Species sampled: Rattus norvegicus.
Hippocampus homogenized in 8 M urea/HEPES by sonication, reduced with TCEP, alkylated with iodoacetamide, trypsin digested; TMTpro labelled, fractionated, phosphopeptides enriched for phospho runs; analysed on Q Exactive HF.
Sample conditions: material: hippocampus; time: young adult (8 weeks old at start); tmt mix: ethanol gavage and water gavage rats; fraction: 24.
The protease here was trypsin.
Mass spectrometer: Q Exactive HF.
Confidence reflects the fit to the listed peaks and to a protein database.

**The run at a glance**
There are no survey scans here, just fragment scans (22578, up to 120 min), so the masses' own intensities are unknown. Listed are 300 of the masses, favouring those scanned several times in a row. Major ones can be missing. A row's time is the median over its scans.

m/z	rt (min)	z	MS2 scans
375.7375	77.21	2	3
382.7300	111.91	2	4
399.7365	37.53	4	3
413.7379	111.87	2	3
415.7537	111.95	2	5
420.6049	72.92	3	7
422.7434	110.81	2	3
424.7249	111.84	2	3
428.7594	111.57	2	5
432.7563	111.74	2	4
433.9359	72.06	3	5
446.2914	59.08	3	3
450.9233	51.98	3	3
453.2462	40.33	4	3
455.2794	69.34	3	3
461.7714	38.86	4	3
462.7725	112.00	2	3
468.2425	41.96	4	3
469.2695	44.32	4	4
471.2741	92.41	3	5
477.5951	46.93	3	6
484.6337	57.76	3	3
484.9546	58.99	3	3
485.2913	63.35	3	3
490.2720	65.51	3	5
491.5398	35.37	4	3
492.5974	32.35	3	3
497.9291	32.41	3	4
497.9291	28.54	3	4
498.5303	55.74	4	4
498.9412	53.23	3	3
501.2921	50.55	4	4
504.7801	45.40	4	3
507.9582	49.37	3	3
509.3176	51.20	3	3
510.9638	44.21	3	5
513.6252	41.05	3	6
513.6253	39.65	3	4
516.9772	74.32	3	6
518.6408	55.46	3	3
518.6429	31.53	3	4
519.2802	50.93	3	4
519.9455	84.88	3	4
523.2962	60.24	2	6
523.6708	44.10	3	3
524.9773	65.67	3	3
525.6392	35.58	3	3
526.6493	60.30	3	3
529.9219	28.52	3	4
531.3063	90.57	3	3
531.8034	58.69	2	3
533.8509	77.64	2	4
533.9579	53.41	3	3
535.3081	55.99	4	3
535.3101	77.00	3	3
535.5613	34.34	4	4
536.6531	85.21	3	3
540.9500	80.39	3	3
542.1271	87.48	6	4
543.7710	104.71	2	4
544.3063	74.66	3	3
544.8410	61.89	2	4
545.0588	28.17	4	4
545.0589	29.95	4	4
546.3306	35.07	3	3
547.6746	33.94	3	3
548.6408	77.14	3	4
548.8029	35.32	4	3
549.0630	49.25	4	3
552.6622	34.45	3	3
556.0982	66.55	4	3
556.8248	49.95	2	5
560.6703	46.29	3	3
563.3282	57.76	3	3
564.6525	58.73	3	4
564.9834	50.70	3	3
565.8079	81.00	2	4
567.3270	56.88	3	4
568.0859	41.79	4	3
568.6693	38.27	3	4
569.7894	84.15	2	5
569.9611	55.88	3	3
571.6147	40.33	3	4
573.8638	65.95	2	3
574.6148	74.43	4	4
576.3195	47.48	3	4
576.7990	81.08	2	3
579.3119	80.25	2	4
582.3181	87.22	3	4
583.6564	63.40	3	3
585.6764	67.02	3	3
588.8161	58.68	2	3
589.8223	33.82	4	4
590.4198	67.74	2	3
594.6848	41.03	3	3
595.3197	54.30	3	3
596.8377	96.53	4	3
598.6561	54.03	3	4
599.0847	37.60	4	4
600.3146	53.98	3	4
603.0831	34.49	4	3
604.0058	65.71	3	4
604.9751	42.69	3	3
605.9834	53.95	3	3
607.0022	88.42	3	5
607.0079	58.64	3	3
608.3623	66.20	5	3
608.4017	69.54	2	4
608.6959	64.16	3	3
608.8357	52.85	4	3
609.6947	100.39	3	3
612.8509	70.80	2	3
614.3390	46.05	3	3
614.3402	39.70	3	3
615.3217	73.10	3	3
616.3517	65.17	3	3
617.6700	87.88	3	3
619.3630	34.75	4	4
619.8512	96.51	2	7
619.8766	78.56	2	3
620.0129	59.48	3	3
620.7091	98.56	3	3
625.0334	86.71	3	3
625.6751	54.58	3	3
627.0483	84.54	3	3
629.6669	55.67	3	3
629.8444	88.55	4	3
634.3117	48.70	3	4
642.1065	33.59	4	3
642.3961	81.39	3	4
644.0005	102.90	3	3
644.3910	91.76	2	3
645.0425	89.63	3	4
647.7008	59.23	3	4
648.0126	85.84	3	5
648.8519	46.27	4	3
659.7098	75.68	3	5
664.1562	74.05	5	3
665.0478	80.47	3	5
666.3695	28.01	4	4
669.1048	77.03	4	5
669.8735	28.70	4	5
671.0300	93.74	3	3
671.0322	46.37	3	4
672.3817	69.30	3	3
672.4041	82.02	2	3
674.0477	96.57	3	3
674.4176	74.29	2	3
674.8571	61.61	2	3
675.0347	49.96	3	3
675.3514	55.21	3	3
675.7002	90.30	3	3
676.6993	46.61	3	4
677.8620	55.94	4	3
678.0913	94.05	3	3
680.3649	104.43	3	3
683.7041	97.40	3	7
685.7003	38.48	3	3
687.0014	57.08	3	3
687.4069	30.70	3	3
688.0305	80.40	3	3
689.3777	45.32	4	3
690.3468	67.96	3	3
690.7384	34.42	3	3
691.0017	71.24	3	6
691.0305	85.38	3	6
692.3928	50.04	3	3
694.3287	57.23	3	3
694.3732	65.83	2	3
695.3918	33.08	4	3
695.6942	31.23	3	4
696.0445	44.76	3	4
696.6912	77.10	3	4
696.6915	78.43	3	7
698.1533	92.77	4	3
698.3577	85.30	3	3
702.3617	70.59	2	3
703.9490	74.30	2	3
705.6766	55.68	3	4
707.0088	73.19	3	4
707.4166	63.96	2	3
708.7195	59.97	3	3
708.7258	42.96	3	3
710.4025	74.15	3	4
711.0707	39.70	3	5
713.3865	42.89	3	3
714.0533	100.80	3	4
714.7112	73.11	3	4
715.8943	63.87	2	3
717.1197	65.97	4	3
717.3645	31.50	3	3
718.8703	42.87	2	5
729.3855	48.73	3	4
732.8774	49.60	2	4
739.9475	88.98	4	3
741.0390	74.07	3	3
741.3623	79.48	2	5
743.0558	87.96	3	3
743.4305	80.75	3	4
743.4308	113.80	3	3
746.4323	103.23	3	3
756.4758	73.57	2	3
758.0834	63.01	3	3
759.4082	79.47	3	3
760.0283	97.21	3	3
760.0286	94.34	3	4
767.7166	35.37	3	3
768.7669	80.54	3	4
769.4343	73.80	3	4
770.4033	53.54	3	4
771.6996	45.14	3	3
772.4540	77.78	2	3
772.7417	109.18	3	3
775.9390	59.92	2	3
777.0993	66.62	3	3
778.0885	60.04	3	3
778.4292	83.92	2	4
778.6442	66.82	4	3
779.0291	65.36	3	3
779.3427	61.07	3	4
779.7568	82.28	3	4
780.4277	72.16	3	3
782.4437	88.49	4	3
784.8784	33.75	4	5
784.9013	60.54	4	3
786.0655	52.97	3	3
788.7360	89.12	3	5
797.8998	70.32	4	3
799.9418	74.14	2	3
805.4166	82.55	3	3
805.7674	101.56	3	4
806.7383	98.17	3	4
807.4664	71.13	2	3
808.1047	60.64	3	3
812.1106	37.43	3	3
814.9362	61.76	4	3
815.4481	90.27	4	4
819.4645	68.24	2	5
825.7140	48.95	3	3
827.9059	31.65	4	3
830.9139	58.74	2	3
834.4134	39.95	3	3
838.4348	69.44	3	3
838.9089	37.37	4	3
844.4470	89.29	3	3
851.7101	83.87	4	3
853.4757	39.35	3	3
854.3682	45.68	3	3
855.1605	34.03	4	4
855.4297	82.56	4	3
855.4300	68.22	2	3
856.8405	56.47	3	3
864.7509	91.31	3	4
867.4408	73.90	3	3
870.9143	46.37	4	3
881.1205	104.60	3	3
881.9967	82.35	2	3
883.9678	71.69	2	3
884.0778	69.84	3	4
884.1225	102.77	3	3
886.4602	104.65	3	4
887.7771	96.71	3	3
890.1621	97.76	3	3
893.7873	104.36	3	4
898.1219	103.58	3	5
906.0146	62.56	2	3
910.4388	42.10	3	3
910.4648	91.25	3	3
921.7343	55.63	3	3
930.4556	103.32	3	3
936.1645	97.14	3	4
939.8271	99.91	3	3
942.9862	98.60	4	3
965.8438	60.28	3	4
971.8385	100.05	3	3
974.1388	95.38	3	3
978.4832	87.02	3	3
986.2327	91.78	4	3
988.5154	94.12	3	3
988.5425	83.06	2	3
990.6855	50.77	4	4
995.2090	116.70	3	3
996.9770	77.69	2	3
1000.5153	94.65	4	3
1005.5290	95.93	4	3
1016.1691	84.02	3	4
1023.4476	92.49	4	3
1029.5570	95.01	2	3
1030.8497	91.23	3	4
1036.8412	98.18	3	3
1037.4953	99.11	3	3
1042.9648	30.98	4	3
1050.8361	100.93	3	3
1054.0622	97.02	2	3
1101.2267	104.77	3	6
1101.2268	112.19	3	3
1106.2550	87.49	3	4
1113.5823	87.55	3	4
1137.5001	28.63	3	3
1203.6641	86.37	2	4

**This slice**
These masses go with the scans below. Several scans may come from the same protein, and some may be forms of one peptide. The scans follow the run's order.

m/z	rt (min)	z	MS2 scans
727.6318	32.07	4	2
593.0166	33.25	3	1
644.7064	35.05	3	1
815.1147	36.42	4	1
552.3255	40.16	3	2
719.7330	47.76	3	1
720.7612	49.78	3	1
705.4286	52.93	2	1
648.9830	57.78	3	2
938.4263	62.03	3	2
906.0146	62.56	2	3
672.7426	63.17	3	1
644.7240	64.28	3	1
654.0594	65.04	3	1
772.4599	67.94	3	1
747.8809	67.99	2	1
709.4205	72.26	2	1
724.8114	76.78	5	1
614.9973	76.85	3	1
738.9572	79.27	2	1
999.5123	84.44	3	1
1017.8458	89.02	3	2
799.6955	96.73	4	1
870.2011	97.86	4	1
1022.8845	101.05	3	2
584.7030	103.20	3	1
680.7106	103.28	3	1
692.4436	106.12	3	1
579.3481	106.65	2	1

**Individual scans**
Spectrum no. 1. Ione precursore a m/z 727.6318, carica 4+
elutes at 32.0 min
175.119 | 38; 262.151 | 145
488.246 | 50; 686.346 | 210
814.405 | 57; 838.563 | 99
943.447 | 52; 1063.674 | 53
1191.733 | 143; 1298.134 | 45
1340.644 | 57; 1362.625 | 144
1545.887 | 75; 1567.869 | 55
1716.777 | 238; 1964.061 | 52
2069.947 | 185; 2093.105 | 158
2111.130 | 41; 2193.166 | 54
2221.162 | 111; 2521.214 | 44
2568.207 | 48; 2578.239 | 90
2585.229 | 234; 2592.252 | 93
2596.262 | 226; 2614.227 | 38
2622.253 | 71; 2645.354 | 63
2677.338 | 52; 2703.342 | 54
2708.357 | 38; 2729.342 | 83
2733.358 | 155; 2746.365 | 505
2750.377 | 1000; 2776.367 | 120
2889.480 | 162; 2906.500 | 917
Explained peaks: y1 (175.119), y2 (262.151), y4 (488.246), y6 (686.346), y7 (814.405), y8 (943.447), y12 (1340.644), y16 (1716.777), y19 (2069.947), b2 (838.563), b4 (1063.674), b5 (1191.733), b9 (1567.869)
Possible sequences: {"[+304.2071]-TK[+304.2071]PQQPAGEPATQEQPTPESR with a sodium ion in place of a proton (+21.982 Da); the site is not settled": 0.90}
Source protein: Rabphilin-3A (Rph3a, P47709)

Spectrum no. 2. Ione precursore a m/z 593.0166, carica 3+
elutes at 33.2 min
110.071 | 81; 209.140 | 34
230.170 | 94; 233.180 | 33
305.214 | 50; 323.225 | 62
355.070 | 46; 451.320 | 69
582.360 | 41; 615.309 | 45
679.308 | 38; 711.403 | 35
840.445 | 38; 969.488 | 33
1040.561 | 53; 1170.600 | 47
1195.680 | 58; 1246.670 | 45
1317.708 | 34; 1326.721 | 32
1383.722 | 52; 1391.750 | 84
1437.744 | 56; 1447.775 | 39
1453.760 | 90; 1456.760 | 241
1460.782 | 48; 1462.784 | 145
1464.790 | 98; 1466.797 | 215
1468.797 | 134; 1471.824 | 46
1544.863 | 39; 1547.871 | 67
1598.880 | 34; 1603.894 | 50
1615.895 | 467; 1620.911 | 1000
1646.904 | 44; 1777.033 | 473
Explained peaks: y1 (451.320), y2 (582.360), y3 (711.403), y4 (840.445), y5 (969.488), b5 (1195.680), b6 (1326.721), parent (1777.033), intact tag (305.214)
Possible sequences: {"[+304.2071]-AK[+304.2071]EEEMK[+304.2071]": 0.90}
Source protein: [F-actin]-monooxygenase MICAL1 (Mical1, D3ZBP4)

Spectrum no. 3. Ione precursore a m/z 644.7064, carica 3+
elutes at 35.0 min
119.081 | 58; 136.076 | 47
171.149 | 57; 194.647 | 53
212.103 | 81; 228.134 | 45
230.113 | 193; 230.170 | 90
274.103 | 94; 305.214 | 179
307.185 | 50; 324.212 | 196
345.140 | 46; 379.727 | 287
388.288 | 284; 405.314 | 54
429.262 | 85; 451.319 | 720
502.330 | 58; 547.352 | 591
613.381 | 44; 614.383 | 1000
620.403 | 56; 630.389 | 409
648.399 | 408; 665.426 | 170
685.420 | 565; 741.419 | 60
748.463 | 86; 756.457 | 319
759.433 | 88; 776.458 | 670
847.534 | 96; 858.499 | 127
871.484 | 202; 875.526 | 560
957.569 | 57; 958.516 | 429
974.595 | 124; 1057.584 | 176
Explained peaks: y1 (451.319), y2 (614.383), y3 (685.420), y4 (756.457), y5 (871.484), y6 (958.516), y7 (1057.584), b2 (547.352), b3 (648.399), b4 (776.458), b5 (875.526), b6 (974.595), b3-H2O (630.389), b4-NH3 (759.433), b4-H2O^2 (379.727), b5-NH3 (858.499), b5-H2O^2 (429.262), b6-NH3 (957.569), a1 (405.314), a3 (620.403), a4 (748.463), a5 (847.534), int(TQ-H2O) (212.103), int(QV) (228.134), int(TQ) (230.113), int(SDA) (274.103), int(SDAA) (345.140), immonium Y (136.076), intact tag (305.214)
Possible sequences: {"K[+304.2071]NTQVVSDAAYK[+304.2071]": 0.90, "[+304.2071]-KNTQVVSDAAYK[+304.2071]": 0.05}
Source protein: Lasp-2 (Nebl, A6JM82)

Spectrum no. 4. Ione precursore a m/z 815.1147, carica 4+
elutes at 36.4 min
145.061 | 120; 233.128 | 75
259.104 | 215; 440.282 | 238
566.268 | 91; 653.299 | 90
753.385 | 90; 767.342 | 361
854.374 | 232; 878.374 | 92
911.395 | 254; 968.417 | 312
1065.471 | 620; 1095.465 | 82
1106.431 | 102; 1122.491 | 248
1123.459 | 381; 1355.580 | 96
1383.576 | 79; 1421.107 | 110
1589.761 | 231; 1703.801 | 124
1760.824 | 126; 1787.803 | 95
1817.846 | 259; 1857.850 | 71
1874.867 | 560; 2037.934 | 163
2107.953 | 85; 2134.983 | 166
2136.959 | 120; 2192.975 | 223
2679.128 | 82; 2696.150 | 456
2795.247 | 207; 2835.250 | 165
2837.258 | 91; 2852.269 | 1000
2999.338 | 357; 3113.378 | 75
Explained peaks: y6 (566.268), y7 (653.299), y9 (767.342), y10 (854.374), y11 (911.395), y12 (968.417), y13 (1065.471), y14 (1122.491), b17 (1857.850), b20 (2192.975), int(GGSG) (259.104)
Possible sequences: {"[+304.2071]-SGNFGGSRNMGGPYGGGN[+0.9840]YGPGGSGGSGGYGGR": 0.35, "[+304.2071]-SGNFGGSRN[+0.9840]MGGPYGGGNYGPGGSGGSGGYGGR": 0.30, "[+304.2071]-SGN[+0.9840]FGGSRNMGGPYGGGNYGPGGSGGSGGYGGR": 0.25}
Source protein: Heterogeneous nuclear ribonucleoproteins A2/B1 (Hnrnpa2b1, A7VJC2)

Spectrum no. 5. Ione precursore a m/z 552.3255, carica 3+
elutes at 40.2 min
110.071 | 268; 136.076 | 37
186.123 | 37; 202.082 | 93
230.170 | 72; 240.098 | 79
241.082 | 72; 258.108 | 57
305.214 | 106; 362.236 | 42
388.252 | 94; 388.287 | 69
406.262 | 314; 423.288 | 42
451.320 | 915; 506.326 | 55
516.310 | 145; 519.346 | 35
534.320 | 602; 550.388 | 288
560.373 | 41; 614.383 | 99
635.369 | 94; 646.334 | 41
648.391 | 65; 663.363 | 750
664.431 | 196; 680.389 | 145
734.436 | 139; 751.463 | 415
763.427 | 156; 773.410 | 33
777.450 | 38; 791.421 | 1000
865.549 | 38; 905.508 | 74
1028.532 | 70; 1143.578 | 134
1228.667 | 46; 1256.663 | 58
Explained peaks: y1 (451.320), y2 (550.388), y3 (664.431), y4 (751.463), b1 (406.262), b2 (534.320), b3 (663.363), b4 (791.421), y4-NH3 (734.436), b2-H2O (516.310), b3-NH3 (646.334), b4-H2O (773.410), a2 (506.326), a3 (635.369), a4 (763.427), int(SN) (202.082), int(QE-H2O) (240.098), int(QE) (258.108), intact tag (305.214)
Possible sequences: {"[+304.2071]-TQEQISNVK[+304.2071]": 0.99}
Source protein: Lasp-2 (Nebl, A6JM82)

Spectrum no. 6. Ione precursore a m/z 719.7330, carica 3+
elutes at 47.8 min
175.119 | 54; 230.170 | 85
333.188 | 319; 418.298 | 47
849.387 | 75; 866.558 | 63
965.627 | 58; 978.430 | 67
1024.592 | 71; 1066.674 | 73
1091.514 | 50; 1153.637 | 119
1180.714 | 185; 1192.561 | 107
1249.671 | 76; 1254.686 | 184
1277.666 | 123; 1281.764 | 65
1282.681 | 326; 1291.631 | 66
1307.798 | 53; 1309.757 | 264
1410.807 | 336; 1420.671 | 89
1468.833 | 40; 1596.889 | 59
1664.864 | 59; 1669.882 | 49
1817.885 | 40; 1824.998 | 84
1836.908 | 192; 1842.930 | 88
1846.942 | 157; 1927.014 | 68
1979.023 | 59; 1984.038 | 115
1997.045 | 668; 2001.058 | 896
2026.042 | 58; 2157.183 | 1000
Explained peaks: y1 (175.119), y3 (333.188), y7 (849.387), y8 (978.430), y9 (1091.514), y10 (1192.561), y11 (1291.631), y12 (1420.671), b2 (866.558), b3 (965.627), b4 (1066.674), b7 (1468.833), b8 (1596.889), b10 (1824.998), parent (2157.183)
Possible sequences: {"[+304.2071]-K[+304.2071]EVTIEC[+57.0215]QIDGTR": 0.99}
Source protein: Sodium/potassium-transporting ATPase subunit beta-3 (Atp1b3, Q63377)

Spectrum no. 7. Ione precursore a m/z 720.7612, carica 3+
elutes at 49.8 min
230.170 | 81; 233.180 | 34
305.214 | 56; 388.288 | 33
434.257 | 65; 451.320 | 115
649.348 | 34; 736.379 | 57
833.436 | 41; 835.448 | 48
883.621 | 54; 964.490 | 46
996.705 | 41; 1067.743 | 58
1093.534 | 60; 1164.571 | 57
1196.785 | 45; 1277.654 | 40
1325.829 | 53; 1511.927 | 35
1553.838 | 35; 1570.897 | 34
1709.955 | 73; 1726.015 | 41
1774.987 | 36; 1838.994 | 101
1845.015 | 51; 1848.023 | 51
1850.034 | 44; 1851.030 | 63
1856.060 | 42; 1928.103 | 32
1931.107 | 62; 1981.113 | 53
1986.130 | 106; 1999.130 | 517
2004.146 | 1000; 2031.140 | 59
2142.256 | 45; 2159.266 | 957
Explained peaks: y1 (451.320), y2 (883.621), y3 (996.705), y4 (1067.743), y5 (1196.785), y6 (1325.829), y8 (1511.927), b1 (434.257), b3 (649.348), b4 (736.379), b5 (835.448), b6 (964.490), b7 (1093.534), b8 (1164.571), b9 (1277.654), b10 (1709.955), intact tag (305.214)
Possible sequences: {"[+304.2071]-ESQSVEEALK[+304.2071]K[+304.2071]": 0.99}
Source protein: GMP synthase [glutamine-hydrolyzing] (Gmps, Q4V7C6)

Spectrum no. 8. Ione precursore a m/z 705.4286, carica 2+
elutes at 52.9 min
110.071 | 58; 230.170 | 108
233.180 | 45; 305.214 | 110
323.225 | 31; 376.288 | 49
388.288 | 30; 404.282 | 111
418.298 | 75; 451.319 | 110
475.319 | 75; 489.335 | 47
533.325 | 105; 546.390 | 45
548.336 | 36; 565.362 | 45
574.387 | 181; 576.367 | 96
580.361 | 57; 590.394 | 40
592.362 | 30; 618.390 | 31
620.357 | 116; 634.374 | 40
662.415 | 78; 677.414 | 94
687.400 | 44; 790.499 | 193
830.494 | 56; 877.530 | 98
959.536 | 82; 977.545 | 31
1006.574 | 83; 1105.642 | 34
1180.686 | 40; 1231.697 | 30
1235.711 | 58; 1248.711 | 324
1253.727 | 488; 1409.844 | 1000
Explained peaks: y1 (451.319), y2 (580.361), y4 (790.499), y5 (877.530), y6 (1006.574), b1 (404.282), b2 (533.325), b3 (620.357), b5 (830.494), b6 (959.536), a1 (376.288), a3 (592.362), parent (1409.844), intact tag (305.214)
Possible sequences: {"[+304.2071]-VESPLEK[+304.2071]": 0.98}
Source protein: Phospholipid phosphatase related 5 (Plppr5, A0A8I6B5V9)

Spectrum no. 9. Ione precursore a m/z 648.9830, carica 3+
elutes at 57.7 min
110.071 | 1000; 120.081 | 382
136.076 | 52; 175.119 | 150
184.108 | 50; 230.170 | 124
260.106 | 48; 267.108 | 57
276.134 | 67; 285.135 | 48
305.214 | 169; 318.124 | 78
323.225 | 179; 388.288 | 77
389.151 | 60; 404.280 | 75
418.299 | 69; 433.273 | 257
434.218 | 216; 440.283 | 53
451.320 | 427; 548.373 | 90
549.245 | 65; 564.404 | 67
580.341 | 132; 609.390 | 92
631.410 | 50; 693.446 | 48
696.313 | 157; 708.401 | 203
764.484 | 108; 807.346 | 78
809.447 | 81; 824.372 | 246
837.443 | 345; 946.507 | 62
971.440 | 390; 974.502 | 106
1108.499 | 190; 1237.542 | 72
Explained peaks: y1 (175.119), y3 (434.218), y4 (549.245), y5 (696.313), y6 (824.372), y7 (971.440), y8 (1108.499), y9 (1237.542), b1 (433.273), b2 (580.341), b3 (708.401), b4 (837.443), b5 (974.502), y2-NH3 (318.124), y6-NH3 (807.346), a4 (809.447), a5 (946.507), int(VC[+57.0215]) (260.106), int(EH) (267.108), int(FQ) (276.134), int(HF) (285.135), immonium H (110.071), immonium F (120.081), intact tag (305.214)
Possible sequences: {"[+304.2071]-QFQEHFQFDVC[+57.0215]R": 0.99}
Source protein: Zinc finger CCCH-type containing 7B (Zc3h7b, A0ABK0L6W0)

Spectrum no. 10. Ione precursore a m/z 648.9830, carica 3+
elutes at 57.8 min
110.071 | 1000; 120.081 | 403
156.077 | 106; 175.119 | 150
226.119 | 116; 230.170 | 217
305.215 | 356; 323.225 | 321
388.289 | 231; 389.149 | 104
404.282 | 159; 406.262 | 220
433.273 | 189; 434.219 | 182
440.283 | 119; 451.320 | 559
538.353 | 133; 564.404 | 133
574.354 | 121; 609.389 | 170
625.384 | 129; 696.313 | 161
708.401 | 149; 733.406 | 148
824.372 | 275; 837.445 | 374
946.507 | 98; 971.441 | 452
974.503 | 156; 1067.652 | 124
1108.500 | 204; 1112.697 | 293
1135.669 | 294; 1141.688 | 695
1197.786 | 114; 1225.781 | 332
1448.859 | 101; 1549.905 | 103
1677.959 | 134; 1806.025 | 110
Same precursor as scan 9 and at about the same time. Recurring here: scan 9's b4, b5, y1, y3, y5, y6, y7 and y8.
Explained peaks: y1 (175.119), y3 (434.219), y5 (696.313), y6 (824.372), y7 (971.441), y8 (1108.500), b1 (433.273), b3 (708.401), b4 (837.445), b5 (974.503), a5 (946.507), immonium H (110.071), immonium F (120.081), intact tag (305.215)
Possible sequences: {"[+304.2071]-QFQEHFQFDVC[+57.0215]R": 0.99}
Source protein: Zinc finger CCCH-type containing 7B (Zc3h7b, A0ABK0L6W0)

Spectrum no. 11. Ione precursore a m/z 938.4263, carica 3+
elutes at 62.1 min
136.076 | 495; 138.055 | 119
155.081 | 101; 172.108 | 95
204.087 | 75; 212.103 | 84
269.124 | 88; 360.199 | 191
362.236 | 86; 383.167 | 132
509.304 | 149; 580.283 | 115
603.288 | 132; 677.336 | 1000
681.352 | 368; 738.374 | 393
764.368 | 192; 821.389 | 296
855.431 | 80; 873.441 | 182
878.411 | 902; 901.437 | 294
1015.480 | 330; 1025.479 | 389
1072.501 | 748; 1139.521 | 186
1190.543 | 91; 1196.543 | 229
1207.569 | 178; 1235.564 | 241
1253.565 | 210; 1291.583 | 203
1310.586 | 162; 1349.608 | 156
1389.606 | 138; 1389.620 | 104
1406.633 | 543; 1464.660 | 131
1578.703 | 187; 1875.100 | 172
Explained peaks: y4 (360.199), y6 (580.283), y7 (677.336), y8 (764.368), y9 (821.389), y10 (878.411), y11 (1025.479), y12 (1139.521), y13 (1196.543), y14 (1253.565), y15 (1310.586), y17 (1464.660), y19 (1578.703), b1 (362.236), b2 (509.304), b4 (681.352), b5 (738.374), b6 (901.437), b7 (1015.480), b8 (1072.501), b9 (1235.564), b11 (1349.608), b12 (1406.633), y1-NH3 (172.108), y16-H2O (1389.620), b12-NH3 (1389.606), a6 (873.441), a9 (1207.569), int(GP) (155.081), int(GGP) (212.103), int(GGGP) (269.124), int(PGGGN) (383.167), immonium Y (136.076)
Possible sequences: {"[+304.2071]-GFGDGYNGYGGGPGGGNFGGSPGYGGGR[+14.0157]": 0.90}
Source protein: Heterogeneous nuclear ribonucleoproteins A2/B1 (Hnrnpa2b1, A7VJC2)

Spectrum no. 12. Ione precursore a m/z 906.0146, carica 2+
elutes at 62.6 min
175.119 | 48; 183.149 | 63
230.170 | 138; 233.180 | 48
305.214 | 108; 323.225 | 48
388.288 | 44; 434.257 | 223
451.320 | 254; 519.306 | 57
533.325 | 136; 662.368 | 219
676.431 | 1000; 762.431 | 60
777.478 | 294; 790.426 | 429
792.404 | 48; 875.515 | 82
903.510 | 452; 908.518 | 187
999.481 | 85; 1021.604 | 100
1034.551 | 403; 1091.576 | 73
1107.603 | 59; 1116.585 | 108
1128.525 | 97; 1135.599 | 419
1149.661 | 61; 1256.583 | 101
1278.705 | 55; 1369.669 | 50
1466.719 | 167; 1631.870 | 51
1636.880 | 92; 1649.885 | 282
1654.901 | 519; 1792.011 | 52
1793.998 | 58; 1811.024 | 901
Explained peaks: y1 (451.320), y3 (676.431), y4 (777.478), y5 (908.518), y6 (1021.604), y7 (1149.661), y8 (1278.705), b1 (434.257), b2 (533.325), b3 (662.368), b4 (790.426), b5 (903.510), b6 (1034.551), b7 (1135.599), a4 (762.431), a5 (875.515), a7 (1107.603), parent (1811.024), intact tag (305.214)
Possible sequences: {"[+304.2071]-EVEQLMTPQK[+304.2071]": 0.99}
Source protein: Fatty-acid amide hydrolase 1 (Faah, P97612)

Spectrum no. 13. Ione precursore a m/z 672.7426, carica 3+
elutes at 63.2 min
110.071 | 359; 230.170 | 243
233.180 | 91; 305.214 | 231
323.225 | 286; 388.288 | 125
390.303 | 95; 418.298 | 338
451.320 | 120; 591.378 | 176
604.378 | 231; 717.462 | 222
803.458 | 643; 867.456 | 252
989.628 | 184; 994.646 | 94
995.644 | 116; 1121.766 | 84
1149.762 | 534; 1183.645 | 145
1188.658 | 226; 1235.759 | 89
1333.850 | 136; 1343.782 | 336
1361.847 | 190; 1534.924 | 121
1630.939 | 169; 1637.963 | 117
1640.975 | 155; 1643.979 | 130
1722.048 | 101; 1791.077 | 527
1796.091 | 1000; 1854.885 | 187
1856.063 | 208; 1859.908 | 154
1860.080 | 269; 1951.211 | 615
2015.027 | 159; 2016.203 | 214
Explained peaks: y1 (451.320), y5 (867.456), b1 (418.298), b2 (604.378), b3 (717.462), b4 (1149.762), b6 (1361.847), y3-CH4SO (591.378), y5-CH4SO (803.458), y6-CH4SO (1235.759), y8-CH4SO (1534.924), a1 (390.303), a4 (1121.766), a6 (1333.850), parent (2016.203), intact tag (305.214)
Possible sequences: {"[+304.2071]-LWLK[+304.2071]PDM[+15.9949]GK[+304.2071]": 0.99}
Source protein: Rabphilin-3A (Rph3a, P47709)

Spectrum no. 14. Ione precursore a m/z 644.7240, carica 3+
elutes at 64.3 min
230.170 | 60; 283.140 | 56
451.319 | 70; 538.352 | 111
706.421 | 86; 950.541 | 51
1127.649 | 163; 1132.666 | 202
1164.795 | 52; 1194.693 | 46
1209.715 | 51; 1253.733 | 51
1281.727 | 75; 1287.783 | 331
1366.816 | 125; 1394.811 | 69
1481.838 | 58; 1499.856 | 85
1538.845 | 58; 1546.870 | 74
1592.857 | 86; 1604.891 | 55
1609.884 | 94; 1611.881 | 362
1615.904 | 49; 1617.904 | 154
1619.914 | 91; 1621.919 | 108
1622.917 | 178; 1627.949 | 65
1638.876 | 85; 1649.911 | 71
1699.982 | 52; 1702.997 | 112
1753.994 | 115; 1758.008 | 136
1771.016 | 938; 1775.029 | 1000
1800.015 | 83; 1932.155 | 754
Explained peaks: y1 (451.319), y2 (538.352), y8 (1209.715), b7 (1194.693), b8 (1281.727), b9 (1394.811), b10 (1481.838), b3-NH3 (706.421), b5-NH3 (950.541), a8 (1253.733), a9 (1366.816), parent (1932.155)
Possible sequences: {"[+304.2071]-YVRPFLNSISK[+304.2071]": 0.90}
Source protein: 26S proteasome non-ATPase regulatory subunit 11 (Psmd11, F1LMZ8)

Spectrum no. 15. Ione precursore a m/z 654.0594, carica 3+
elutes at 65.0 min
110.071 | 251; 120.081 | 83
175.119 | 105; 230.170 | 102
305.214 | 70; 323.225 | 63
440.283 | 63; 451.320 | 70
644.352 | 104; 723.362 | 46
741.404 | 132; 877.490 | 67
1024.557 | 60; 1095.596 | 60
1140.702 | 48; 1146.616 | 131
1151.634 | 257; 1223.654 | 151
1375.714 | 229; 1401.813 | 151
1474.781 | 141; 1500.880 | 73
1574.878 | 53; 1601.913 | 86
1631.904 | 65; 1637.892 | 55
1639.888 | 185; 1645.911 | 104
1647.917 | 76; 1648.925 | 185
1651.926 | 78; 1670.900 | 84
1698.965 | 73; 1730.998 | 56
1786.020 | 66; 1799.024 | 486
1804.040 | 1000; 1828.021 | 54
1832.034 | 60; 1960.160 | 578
Explained peaks: y1 (175.119), y8 (877.490), y9 (1024.557), y10 (1095.596), y12 (1223.654), b6 (1140.702), b8 (1401.813), b9 (1500.880), parent (1960.160), immonium F (120.081), intact tag (305.214)
Possible sequences: {"[+304.2071]-K[+304.2071]GAAFGFNVIATR": 0.90}
Source protein: Ecm29 proteasome adaptor and scaffold (Ecpas, A0A8I6A123)

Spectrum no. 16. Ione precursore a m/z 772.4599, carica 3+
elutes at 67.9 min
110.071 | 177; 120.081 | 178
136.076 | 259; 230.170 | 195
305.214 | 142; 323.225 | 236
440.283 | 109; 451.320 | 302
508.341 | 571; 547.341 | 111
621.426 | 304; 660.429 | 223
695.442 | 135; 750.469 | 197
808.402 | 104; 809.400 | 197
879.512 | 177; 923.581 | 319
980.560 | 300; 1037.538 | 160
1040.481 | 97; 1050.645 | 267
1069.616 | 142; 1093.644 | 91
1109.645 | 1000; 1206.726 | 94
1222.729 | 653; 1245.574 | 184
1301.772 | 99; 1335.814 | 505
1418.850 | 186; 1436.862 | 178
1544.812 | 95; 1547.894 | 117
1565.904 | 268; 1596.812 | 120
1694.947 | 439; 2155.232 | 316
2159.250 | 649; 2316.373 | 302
Explained peaks: y1 (451.320), y2 (508.341), y3 (621.426), y4 (750.469), y5 (879.512), y6 (980.560), y7 (1093.644), y8 (1206.726), b3 (923.581), b5 (1109.645), b6 (1222.729), b7 (1335.814), b8 (1436.862), b9 (1565.904), b10 (1694.947), b8-H2O (1418.850), b9-H2O (1547.894), intact tag (305.214)
Possible sequences: {"[+304.2071]-K[+304.2071]ADADLLTEEIGK[+304.2071]": 0.99}
Source protein: Sorting nexin 7 (Snx7, F7EXP7)

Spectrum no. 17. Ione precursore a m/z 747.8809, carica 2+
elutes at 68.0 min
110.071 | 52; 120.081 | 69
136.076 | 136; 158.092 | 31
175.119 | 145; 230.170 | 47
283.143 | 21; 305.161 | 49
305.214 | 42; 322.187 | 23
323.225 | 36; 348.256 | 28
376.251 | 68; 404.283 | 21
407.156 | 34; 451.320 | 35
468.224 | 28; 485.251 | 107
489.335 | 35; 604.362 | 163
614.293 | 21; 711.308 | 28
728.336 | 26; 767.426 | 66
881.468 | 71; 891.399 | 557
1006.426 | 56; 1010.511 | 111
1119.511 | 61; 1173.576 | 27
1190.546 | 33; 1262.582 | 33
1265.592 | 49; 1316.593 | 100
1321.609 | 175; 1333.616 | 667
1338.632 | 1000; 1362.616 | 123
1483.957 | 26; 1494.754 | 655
Explained peaks: y1 (175.119), y2 (322.187), y3 (485.251), y4 (614.293), y5 (728.336), y6 (891.399), y7 (1006.426), y8 (1119.511), b1 (376.251), b2 (489.335), b3 (604.362), b4 (767.426), b5 (881.468), b6 (1010.511), b7 (1173.576), y1-NH3 (158.092), y2-NH3 (305.161), y3-NH3 (468.224), y5-NH3 (711.308), a1 (348.256), parent (1494.754), int(YNE) (407.156), immonium F (120.081), immonium Y (136.076), intact tag (305.214)
Possible sequences: {"[+304.2071]-ALDYNEYFR": 0.99}
Source protein: Phosphoribosyl transferase domain containing 1 (Prtfdc1, A0ABK0LLE0)

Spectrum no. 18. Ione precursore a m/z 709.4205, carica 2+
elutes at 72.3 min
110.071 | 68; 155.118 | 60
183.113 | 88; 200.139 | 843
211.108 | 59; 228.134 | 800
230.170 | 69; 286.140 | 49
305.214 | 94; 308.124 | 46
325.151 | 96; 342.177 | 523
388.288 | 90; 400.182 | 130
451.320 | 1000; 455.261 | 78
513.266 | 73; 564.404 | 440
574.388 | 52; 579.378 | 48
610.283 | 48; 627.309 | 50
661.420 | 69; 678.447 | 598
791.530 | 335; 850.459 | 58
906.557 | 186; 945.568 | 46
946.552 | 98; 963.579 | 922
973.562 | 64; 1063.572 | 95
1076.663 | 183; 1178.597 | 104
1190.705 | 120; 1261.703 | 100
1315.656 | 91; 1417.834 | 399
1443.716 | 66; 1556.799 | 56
Explained peaks: y1 (451.320), y2 (564.404), y3 (678.447), y4 (791.530), y5 (906.557), y6 (963.579), y7 (1076.663), y8 (1190.705), b2 (228.134), b3 (342.177), b4 (455.261), b6 (627.309), y3-NH3 (661.420), y6-H2O (945.568), y6-NH3 (946.552), b2-NH3 (211.108), b3-NH3 (325.151), b6-NH3 (610.283), a2 (200.139), parent (1417.834), int(IGD) (286.140), int(NIGD) (400.182), intact tag (305.214)
Possible sequences: {"NINIGDLNIK[+304.2071]": 0.99}
Source protein: Adaptor related protein complex 3 subunit sigma 2 (Ap3s2, A0A0G2K302)

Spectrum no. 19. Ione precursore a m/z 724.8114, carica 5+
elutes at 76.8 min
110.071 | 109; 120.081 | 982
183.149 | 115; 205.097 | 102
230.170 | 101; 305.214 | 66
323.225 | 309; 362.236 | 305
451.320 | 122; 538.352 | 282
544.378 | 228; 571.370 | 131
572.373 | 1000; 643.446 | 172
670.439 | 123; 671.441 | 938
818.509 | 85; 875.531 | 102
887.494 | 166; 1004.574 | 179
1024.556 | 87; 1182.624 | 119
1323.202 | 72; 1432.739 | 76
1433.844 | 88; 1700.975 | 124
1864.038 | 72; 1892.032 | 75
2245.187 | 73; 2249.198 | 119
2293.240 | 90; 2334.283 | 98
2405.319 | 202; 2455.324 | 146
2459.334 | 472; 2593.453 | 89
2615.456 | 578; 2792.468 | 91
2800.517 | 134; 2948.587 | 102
Explained peaks: no ion series assigned
Possible sequences: unassigned

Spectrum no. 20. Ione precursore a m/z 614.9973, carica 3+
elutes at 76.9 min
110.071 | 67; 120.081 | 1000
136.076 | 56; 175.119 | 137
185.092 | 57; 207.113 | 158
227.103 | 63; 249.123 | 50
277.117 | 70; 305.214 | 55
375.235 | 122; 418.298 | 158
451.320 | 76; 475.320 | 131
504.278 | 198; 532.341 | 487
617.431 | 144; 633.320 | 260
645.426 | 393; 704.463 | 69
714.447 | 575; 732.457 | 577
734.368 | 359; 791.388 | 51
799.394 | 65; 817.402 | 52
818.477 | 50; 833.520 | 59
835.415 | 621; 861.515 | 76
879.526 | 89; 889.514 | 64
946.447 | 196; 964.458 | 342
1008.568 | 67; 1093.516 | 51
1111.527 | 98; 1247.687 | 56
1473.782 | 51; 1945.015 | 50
Explained peaks: y1 (175.119), y3 (375.235), y4 (504.278), y5 (633.320), y6 (734.368), y7 (835.415), y8 (964.458), y9 (1111.527), b1 (418.298), b2 (475.320), b3 (532.341), b4 (645.426), b5 (732.457), b6 (879.526), b7 (1008.568), y7-H2O (817.402), y8-H2O (946.447), y9-H2O (1093.516), b5-H2O (714.447), b6-H2O (861.515), a4 (617.431), a5 (704.463), int(FE-CO) (249.123), int(FE) (277.117), immonium F (120.081), intact tag (305.214)
Possible sequences: {"[+304.2071]-IGGLSFETTEESLR": 0.99}
Source protein: Heterogeneous nuclear ribonucleoproteins A2/B1 (Hnrnpa2b1, A7VJC2)

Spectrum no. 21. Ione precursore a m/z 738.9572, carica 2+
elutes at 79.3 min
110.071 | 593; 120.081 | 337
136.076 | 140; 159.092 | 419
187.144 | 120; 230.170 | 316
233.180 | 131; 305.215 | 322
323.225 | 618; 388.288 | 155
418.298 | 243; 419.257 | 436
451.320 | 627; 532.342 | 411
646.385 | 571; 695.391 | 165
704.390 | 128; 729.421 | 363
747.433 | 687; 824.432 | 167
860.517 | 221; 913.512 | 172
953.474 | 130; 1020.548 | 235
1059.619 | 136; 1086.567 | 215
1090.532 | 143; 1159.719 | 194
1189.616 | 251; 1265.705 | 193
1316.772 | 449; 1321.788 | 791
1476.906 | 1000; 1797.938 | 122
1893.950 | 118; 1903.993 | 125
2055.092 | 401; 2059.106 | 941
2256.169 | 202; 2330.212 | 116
Explained peaks: no ion series assigned
Possible sequences: unidentified

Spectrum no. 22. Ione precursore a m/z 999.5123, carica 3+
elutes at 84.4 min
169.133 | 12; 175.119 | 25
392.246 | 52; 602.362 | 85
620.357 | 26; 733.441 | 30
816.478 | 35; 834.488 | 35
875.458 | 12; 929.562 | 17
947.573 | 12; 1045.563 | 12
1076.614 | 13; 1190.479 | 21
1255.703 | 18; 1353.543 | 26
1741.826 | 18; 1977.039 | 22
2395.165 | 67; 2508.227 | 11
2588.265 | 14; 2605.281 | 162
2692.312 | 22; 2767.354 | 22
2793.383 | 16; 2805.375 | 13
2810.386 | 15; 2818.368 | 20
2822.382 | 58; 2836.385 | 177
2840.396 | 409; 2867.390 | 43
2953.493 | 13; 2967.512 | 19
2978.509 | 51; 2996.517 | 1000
Explained peaks: y1 (175.119), y6 (602.362), y9 (875.458), y11 (1045.563), y13 (1255.703), y30 (2605.281), b1 (392.246), b18 (1741.826), b25 (2395.165), y30-NH3 (2588.265), parent (2996.517)
Possible sequences: {"[+304.2071]-SPGGSSGGEGALIGSGGSPLGLGTDIGGSIR plus a sodium ion in place of a proton (+21.982 Da), site not determined": 0.40, "another sequence or form": 0.60}
Source protein: Fatty-acid amide hydrolase 1 (Faah, P97612), if the peptide is right

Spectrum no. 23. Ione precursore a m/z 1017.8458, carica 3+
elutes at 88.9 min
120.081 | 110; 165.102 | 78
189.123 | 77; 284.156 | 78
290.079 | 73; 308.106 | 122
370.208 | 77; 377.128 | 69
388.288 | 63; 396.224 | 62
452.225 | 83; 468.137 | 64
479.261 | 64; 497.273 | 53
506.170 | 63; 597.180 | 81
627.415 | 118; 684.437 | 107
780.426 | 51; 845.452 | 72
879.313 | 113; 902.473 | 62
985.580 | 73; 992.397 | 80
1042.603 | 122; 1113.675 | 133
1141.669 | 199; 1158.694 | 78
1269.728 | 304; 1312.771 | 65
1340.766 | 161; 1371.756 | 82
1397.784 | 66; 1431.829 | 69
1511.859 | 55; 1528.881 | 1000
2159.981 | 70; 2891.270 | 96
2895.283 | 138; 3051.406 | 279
Explained peaks: y2 (189.123), y9 (845.452), y10 (902.473), y12 (1431.829), y13 (1528.881), b2 (308.106), b3 (468.137), b4 (597.180), b8 (879.313), b9 (992.397), y4-H2O (370.208), y13-NH3 (1511.859), int(PAGGL) (396.224), int(PAGGLT) (497.273), int(PPK[+304.2071]) (627.415), int(PPK[+304.2071]G) (684.437), immonium F (120.081)
Possible sequences: {"FC[+57.0215]C[+57.0215]EPAGGLTSLTEPPK[+304.2071]GPGFGVQAGL": 0.90}
Source protein: NADH dehydrogenase [ubiquinone] flavoprotein 2, mitochondrial (Ndufv2, P19234)

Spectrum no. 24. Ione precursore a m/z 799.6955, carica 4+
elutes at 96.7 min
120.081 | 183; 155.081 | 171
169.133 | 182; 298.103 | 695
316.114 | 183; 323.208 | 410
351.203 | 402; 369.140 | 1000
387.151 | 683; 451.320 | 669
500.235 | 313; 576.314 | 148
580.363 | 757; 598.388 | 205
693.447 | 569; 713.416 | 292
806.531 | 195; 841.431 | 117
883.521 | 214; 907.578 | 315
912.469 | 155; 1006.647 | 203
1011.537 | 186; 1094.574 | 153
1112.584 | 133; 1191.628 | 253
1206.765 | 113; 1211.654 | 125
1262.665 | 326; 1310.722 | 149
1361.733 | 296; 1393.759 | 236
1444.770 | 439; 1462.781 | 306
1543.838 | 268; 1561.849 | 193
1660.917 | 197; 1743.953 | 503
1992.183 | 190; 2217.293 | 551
Explained peaks: y1 (451.320), y2 (580.363), y3 (693.447), y4 (806.531), y5 (907.578), y6 (1006.647), y8 (1206.765), y17 (1992.183), y20 (2217.293), b3 (316.114), b4 (387.151), b5 (500.235), b3-H2O (298.103), b4-H2O (369.140), int(PG) (155.081), int(PGPV) (351.203)
Possible sequences: {"[+42.0106]-GESALEPGPVPGAPAGGPVHAVTVVTLLEK[+304.2071]": 0.90}
Source protein: Caveolae-associated protein 3 (Cavin3, Q9Z1H9)

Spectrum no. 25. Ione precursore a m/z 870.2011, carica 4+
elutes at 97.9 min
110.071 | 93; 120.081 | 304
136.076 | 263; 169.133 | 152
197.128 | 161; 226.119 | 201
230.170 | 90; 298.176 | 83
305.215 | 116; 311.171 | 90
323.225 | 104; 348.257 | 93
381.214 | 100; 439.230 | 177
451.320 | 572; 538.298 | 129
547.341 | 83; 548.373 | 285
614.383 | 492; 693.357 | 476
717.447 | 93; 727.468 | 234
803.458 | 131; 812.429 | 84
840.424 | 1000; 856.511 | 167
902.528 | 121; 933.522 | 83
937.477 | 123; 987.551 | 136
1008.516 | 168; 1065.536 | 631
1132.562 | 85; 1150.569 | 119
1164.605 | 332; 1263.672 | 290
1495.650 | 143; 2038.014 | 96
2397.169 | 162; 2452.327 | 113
Explained peaks: y1 (451.320), y2 (614.383), y3 (727.468), y4 (856.511), y5 (987.551), b3 (693.357), b4 (840.424), b5 (937.477), b6 (1008.516), b7 (1065.536), b8 (1164.605), b9 (1263.672), a4 (812.429), int(VP-CO) (169.133), int(VP) (197.128), int(PAG) (226.119), int(PVT) (298.176), immonium F (120.081), immonium Y (136.076), intact tag (305.215)
Possible sequences: {"[+304.2071]-C[+57.0215]LDFPAGVVPVTTVTAEDDAQMELYK[+304.2071]": 0.90}
Source protein: Fatty-acid amide hydrolase 1 (Faah, P97612)

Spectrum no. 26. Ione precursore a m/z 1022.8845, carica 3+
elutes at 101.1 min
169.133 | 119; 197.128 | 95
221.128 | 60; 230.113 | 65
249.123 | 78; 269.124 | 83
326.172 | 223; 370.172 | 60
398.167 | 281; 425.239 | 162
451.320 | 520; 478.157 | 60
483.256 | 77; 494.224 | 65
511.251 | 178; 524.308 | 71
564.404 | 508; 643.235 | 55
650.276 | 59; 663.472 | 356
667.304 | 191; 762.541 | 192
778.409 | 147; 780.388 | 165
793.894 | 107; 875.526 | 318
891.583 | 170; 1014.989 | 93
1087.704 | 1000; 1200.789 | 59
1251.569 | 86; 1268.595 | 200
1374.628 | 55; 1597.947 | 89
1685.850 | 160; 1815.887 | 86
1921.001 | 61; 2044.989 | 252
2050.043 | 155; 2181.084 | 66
Explained peaks: y1 (451.320), y2 (564.404), y3 (663.472), y4 (762.541), y5 (891.583), y7 (1087.704), y8 (1200.789), y12 (1597.947), b2 (249.123), a2 (221.128), int(VP-CO) (169.133), int(VP) (197.128), int(PGN) (269.124), int(PVE) (326.172), int(TPGN) (370.172), int(PGNE) (398.167), int(PVEV) (425.239), int(PGNEI) (511.251), int(PVEVV) (524.308)
Possible sequences: {"TFITSDFMTGVPATPGNEIPVEVVLK[+304.2071]": 0.90}
Source protein: GMP synthase [glutamine-hydrolyzing] (Gmps, Q4V7C6)

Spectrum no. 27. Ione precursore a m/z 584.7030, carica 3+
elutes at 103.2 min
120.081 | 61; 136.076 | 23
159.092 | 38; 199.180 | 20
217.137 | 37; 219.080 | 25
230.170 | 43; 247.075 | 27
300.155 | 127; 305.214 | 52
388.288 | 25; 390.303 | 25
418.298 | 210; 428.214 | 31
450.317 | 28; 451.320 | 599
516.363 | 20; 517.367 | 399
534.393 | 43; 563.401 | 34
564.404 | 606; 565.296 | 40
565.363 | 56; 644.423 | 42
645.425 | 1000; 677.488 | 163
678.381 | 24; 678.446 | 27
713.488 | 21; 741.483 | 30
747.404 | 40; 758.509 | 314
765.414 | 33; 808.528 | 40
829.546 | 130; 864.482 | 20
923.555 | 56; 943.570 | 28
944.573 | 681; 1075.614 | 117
Explained peaks: y1 (451.320), y2 (564.404), y3 (677.488), y4 (808.528), y5 (923.555), b1 (418.298), b2 (517.367), b3 (645.425), b4 (758.509), b5 (829.546), b6 (944.573), b7 (1075.614), b4-NH3 (741.483), a1 (390.303), int(DM-CO) (219.080), int(DM) (247.075), int(LAD) (300.155), int(QLAD) (428.214), intact tag (305.214)
Possible sequences: {"[+304.2071]-LVQLADMLLK[+304.2071]": 0.99}
Source protein: Myb-binding protein 1A (Mybbp1a, O35821)

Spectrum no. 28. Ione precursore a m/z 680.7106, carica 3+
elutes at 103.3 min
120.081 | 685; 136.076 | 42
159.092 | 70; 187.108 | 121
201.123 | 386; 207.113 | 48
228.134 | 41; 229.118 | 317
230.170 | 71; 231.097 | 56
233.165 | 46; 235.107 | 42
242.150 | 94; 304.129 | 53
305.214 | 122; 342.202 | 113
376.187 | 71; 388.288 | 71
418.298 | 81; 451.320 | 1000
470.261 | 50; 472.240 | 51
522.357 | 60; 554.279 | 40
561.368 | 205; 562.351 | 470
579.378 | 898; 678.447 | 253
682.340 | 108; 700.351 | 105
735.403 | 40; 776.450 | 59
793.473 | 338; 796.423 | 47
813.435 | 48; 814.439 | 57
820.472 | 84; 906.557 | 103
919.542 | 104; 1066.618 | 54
Explained peaks: y1 (451.320), y2 (579.378), y3 (678.447), y4 (793.473), y5 (906.557), b2 (229.118), b3 (342.202), b4 (470.261), b6 (700.351), b7 (813.435), y2-H2O (561.368), y2-NH3 (562.351), y4-NH3 (776.450), b5-NH3 (554.279), b6-H2O (682.340), a2 (201.123), int(SF-CO) (207.113), int(VQ) (228.134), int(TE) (231.097), int(SF) (235.107), int(LQ) (242.150), int(FLD) (376.187), int(LQTE) (472.240), immonium F (120.081), intact tag (305.214)
Possible sequences: {"DLLQTELSSFLDVQK[+304.2071]": 0.99}
Source protein: Protein S100-A1 (S100a1, P35467)

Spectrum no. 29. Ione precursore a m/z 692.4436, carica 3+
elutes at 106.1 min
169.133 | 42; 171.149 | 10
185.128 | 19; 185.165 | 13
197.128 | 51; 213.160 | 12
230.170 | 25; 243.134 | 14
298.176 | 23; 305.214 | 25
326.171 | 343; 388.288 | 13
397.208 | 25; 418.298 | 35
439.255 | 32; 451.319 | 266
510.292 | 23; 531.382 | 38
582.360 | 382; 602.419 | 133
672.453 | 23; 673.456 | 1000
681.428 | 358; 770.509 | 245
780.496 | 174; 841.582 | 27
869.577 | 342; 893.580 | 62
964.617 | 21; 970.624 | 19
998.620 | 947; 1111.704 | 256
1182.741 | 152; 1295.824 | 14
Explained peaks: y1 (451.319), y2 (582.360), y3 (681.428), y4 (780.496), y5 (893.580), y6 (964.617), b1 (418.298), b2 (531.382), b3 (602.419), b4 (673.456), b5 (770.509), b6 (869.577), b7 (998.620), b8 (1111.704), b9 (1182.741), b10 (1295.824), a6 (841.582), a7 (970.624), int(PV-CO) (169.133), int(LA) (185.128), int(LV-CO) (185.165), int(PV) (197.128), int(LV) (213.160), int(EL) (243.134), int(PVE) (326.171), int(APVE) (397.208), int(PVEL) (439.255), int(PVELA) (510.292), intact tag (305.214)
Possible sequences: {"[+304.2071]-ILAAPVELALVVMK[+304.2071]": 0.99}
Source protein: UDP-glucose:glycoprotein glucosyltransferase 1 (Uggt1, Q9JLA3)

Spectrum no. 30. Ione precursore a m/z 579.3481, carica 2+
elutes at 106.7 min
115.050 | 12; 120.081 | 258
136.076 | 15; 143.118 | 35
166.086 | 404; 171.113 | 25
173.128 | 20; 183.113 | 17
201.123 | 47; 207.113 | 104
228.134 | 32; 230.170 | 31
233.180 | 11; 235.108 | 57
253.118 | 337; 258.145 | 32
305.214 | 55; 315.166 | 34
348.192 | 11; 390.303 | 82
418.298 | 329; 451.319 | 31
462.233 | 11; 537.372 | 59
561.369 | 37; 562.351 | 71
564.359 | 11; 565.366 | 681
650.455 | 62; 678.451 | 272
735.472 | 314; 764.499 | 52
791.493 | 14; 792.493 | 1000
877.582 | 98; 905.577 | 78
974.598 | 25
Explained peaks: y1 (166.086), y2 (253.118), b1 (418.298), b2 (565.366), b3 (678.451), b4 (735.472), b5 (792.493), b6 (905.577), y2-H2O (235.108), y3-H2O (348.192), y5-H2O (462.233), b7-H2O (974.598), a1 (390.303), a2 (537.372), a3 (650.455), a5 (764.499), a6 (877.582), int(GG) (115.050), int(IG-CO) (143.118), int(IG) (171.113), int(LS-CO) (173.128), int(LS-H2O) (183.113), int(LS) (201.123), int(IGG) (228.134), int(GLS) (258.145), int(GGLS) (315.166), immonium F (120.081), intact tag (305.214)
Possible sequences: {"[+304.2071]-LFIGGLSF": 0.98}
Source protein: Heterogeneous nuclear ribonucleoproteins A2/B1 (Hnrnpa2b1, A7VJC2) (or a close relative)

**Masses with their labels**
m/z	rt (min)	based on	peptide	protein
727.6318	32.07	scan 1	[+304.2071]-TK[+304.2071]PQQPAGEPATQEQPTPESR plus a sodium ion in place of a proton (+21.982 Da), site not determined	Rph3a
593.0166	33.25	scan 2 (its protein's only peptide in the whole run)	[+304.2071]-AK[+304.2071]EEEMK[+304.2071]	Mical1 (rests on one peptide)
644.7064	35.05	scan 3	K[+304.2071]NTQVVSDAAYK[+304.2071] (site uncertain)	Nebl
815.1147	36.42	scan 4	[+304.2071]-SGNFGGSRNMGGPYGGGN[+0.9840]YGPGGSGGSGGYGGR (uncertain)	Hnrnpa2b1
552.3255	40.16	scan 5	[+304.2071]-TQEQISNVK[+304.2071]	Nebl
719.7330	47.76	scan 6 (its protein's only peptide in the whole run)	[+304.2071]-K[+304.2071]EVTIEC[+57.0215]QIDGTR	Atp1b3 (rests on one peptide)
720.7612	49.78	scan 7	[+304.2071]-ESQSVEEALK[+304.2071]K[+304.2071]	Gmps
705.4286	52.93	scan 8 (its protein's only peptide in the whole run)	[+304.2071]-VESPLEK[+304.2071]	Plppr5 (rests on one peptide)
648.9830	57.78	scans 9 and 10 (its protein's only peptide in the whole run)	[+304.2071]-QFQEHFQFDVC[+57.0215]R	Zc3h7b (rests on one peptide)
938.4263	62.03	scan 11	[+304.2071]-GFGDGYNGYGGGPGGGNFGGSPGYGGGR[+14.0157]	Hnrnpa2b1
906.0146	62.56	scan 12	[+304.2071]-EVEQLMTPQK[+304.2071]	Faah
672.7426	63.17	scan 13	[+304.2071]-LWLK[+304.2071]PDM[+15.9949]GK[+304.2071]	Rph3a
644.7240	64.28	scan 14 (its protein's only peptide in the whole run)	[+304.2071]-YVRPFLNSISK[+304.2071]	Psmd11 (rests on one peptide)
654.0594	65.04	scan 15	[+304.2071]-K[+304.2071]GAAFGFNVIATR	Ecpas
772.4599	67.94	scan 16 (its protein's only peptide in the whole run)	[+304.2071]-K[+304.2071]ADADLLTEEIGK[+304.2071]	Snx7 (rests on one peptide)
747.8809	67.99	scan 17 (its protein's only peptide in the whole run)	[+304.2071]-ALDYNEYFR	Prtfdc1 (rests on one peptide)
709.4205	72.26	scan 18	NINIGDLNIK[+304.2071]	Ap3s2
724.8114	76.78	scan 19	unlabelled	-
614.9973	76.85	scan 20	[+304.2071]-IGGLSFETTEESLR	Hnrnpa2b1
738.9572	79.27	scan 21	unlabelled	-
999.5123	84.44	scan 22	[+304.2071]-SPGGSSGGEGALIGSGGSPLGLGTDIGGSIR with a sodium ion in place of a proton (+21.982 Da) (unlocalised) (only a guess)	Faah, if the peptide is right
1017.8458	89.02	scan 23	FC[+57.0215]C[+57.0215]EPAGGLTSLTEPPK[+304.2071]GPGFGVQAGL	Ndufv2
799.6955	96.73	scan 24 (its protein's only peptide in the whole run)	[+42.0106]-GESALEPGPVPGAPAGGPVHAVTVVTLLEK[+304.2071]	Cavin3 (rests on one peptide)
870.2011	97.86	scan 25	[+304.2071]-C[+57.0215]LDFPAGVVPVTTVTAEDDAQMELYK[+304.2071]	Faah
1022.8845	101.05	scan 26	TFITSDFMTGVPATPGNEIPVEVVLK[+304.2071]	Gmps
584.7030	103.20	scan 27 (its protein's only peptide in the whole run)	[+304.2071]-LVQLADMLLK[+304.2071]	Mybbp1a (rests on one peptide)
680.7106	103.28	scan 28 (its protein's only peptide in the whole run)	DLLQTELSSFLDVQK[+304.2071]	S100a1 (rests on one peptide)
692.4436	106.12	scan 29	[+304.2071]-ILAAPVELALVVMK[+304.2071]	Uggt1
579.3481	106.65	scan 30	[+304.2071]-LFIGGLSF	Hnrnpa2b1 (or a close relative)

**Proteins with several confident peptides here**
- Scans 1 and 13: 2 peptides of Rabphilin-3A (Rph3a, P47709). These scans cover residues 172-192 and 582-590 of its 684 residues.
- Scans 3 and 5: 2 peptides of Lasp-2 (Nebl, A6JM82). These scans cover residues 113-121 and 148-159 of its 270 residues.
- Scans 4, 11, 20 and 30: 4 peptides of Heterogeneous nuclear ribonucleoproteins A2/B1 (Hnrnpa2b1, A7VJC2). These scans cover residues 23-38, 239-266 and 318-350 of its 353 residues. 1 of the peptides could also come from a close relative.
- Scans 7 and 26: 2 peptides of GMP synthase [glutamine-hydrolyzing] (Gmps, Q4V7C6). These scans cover residues 279-289 and 639-664 of its 693 residues.
- Scans 12 and 25: 2 peptides of Fatty-acid amide hydrolase 1 (Faah, P97612). These scans cover residues 499-524 and 567-576 of its 579 residues. Scan 22 may belong here too.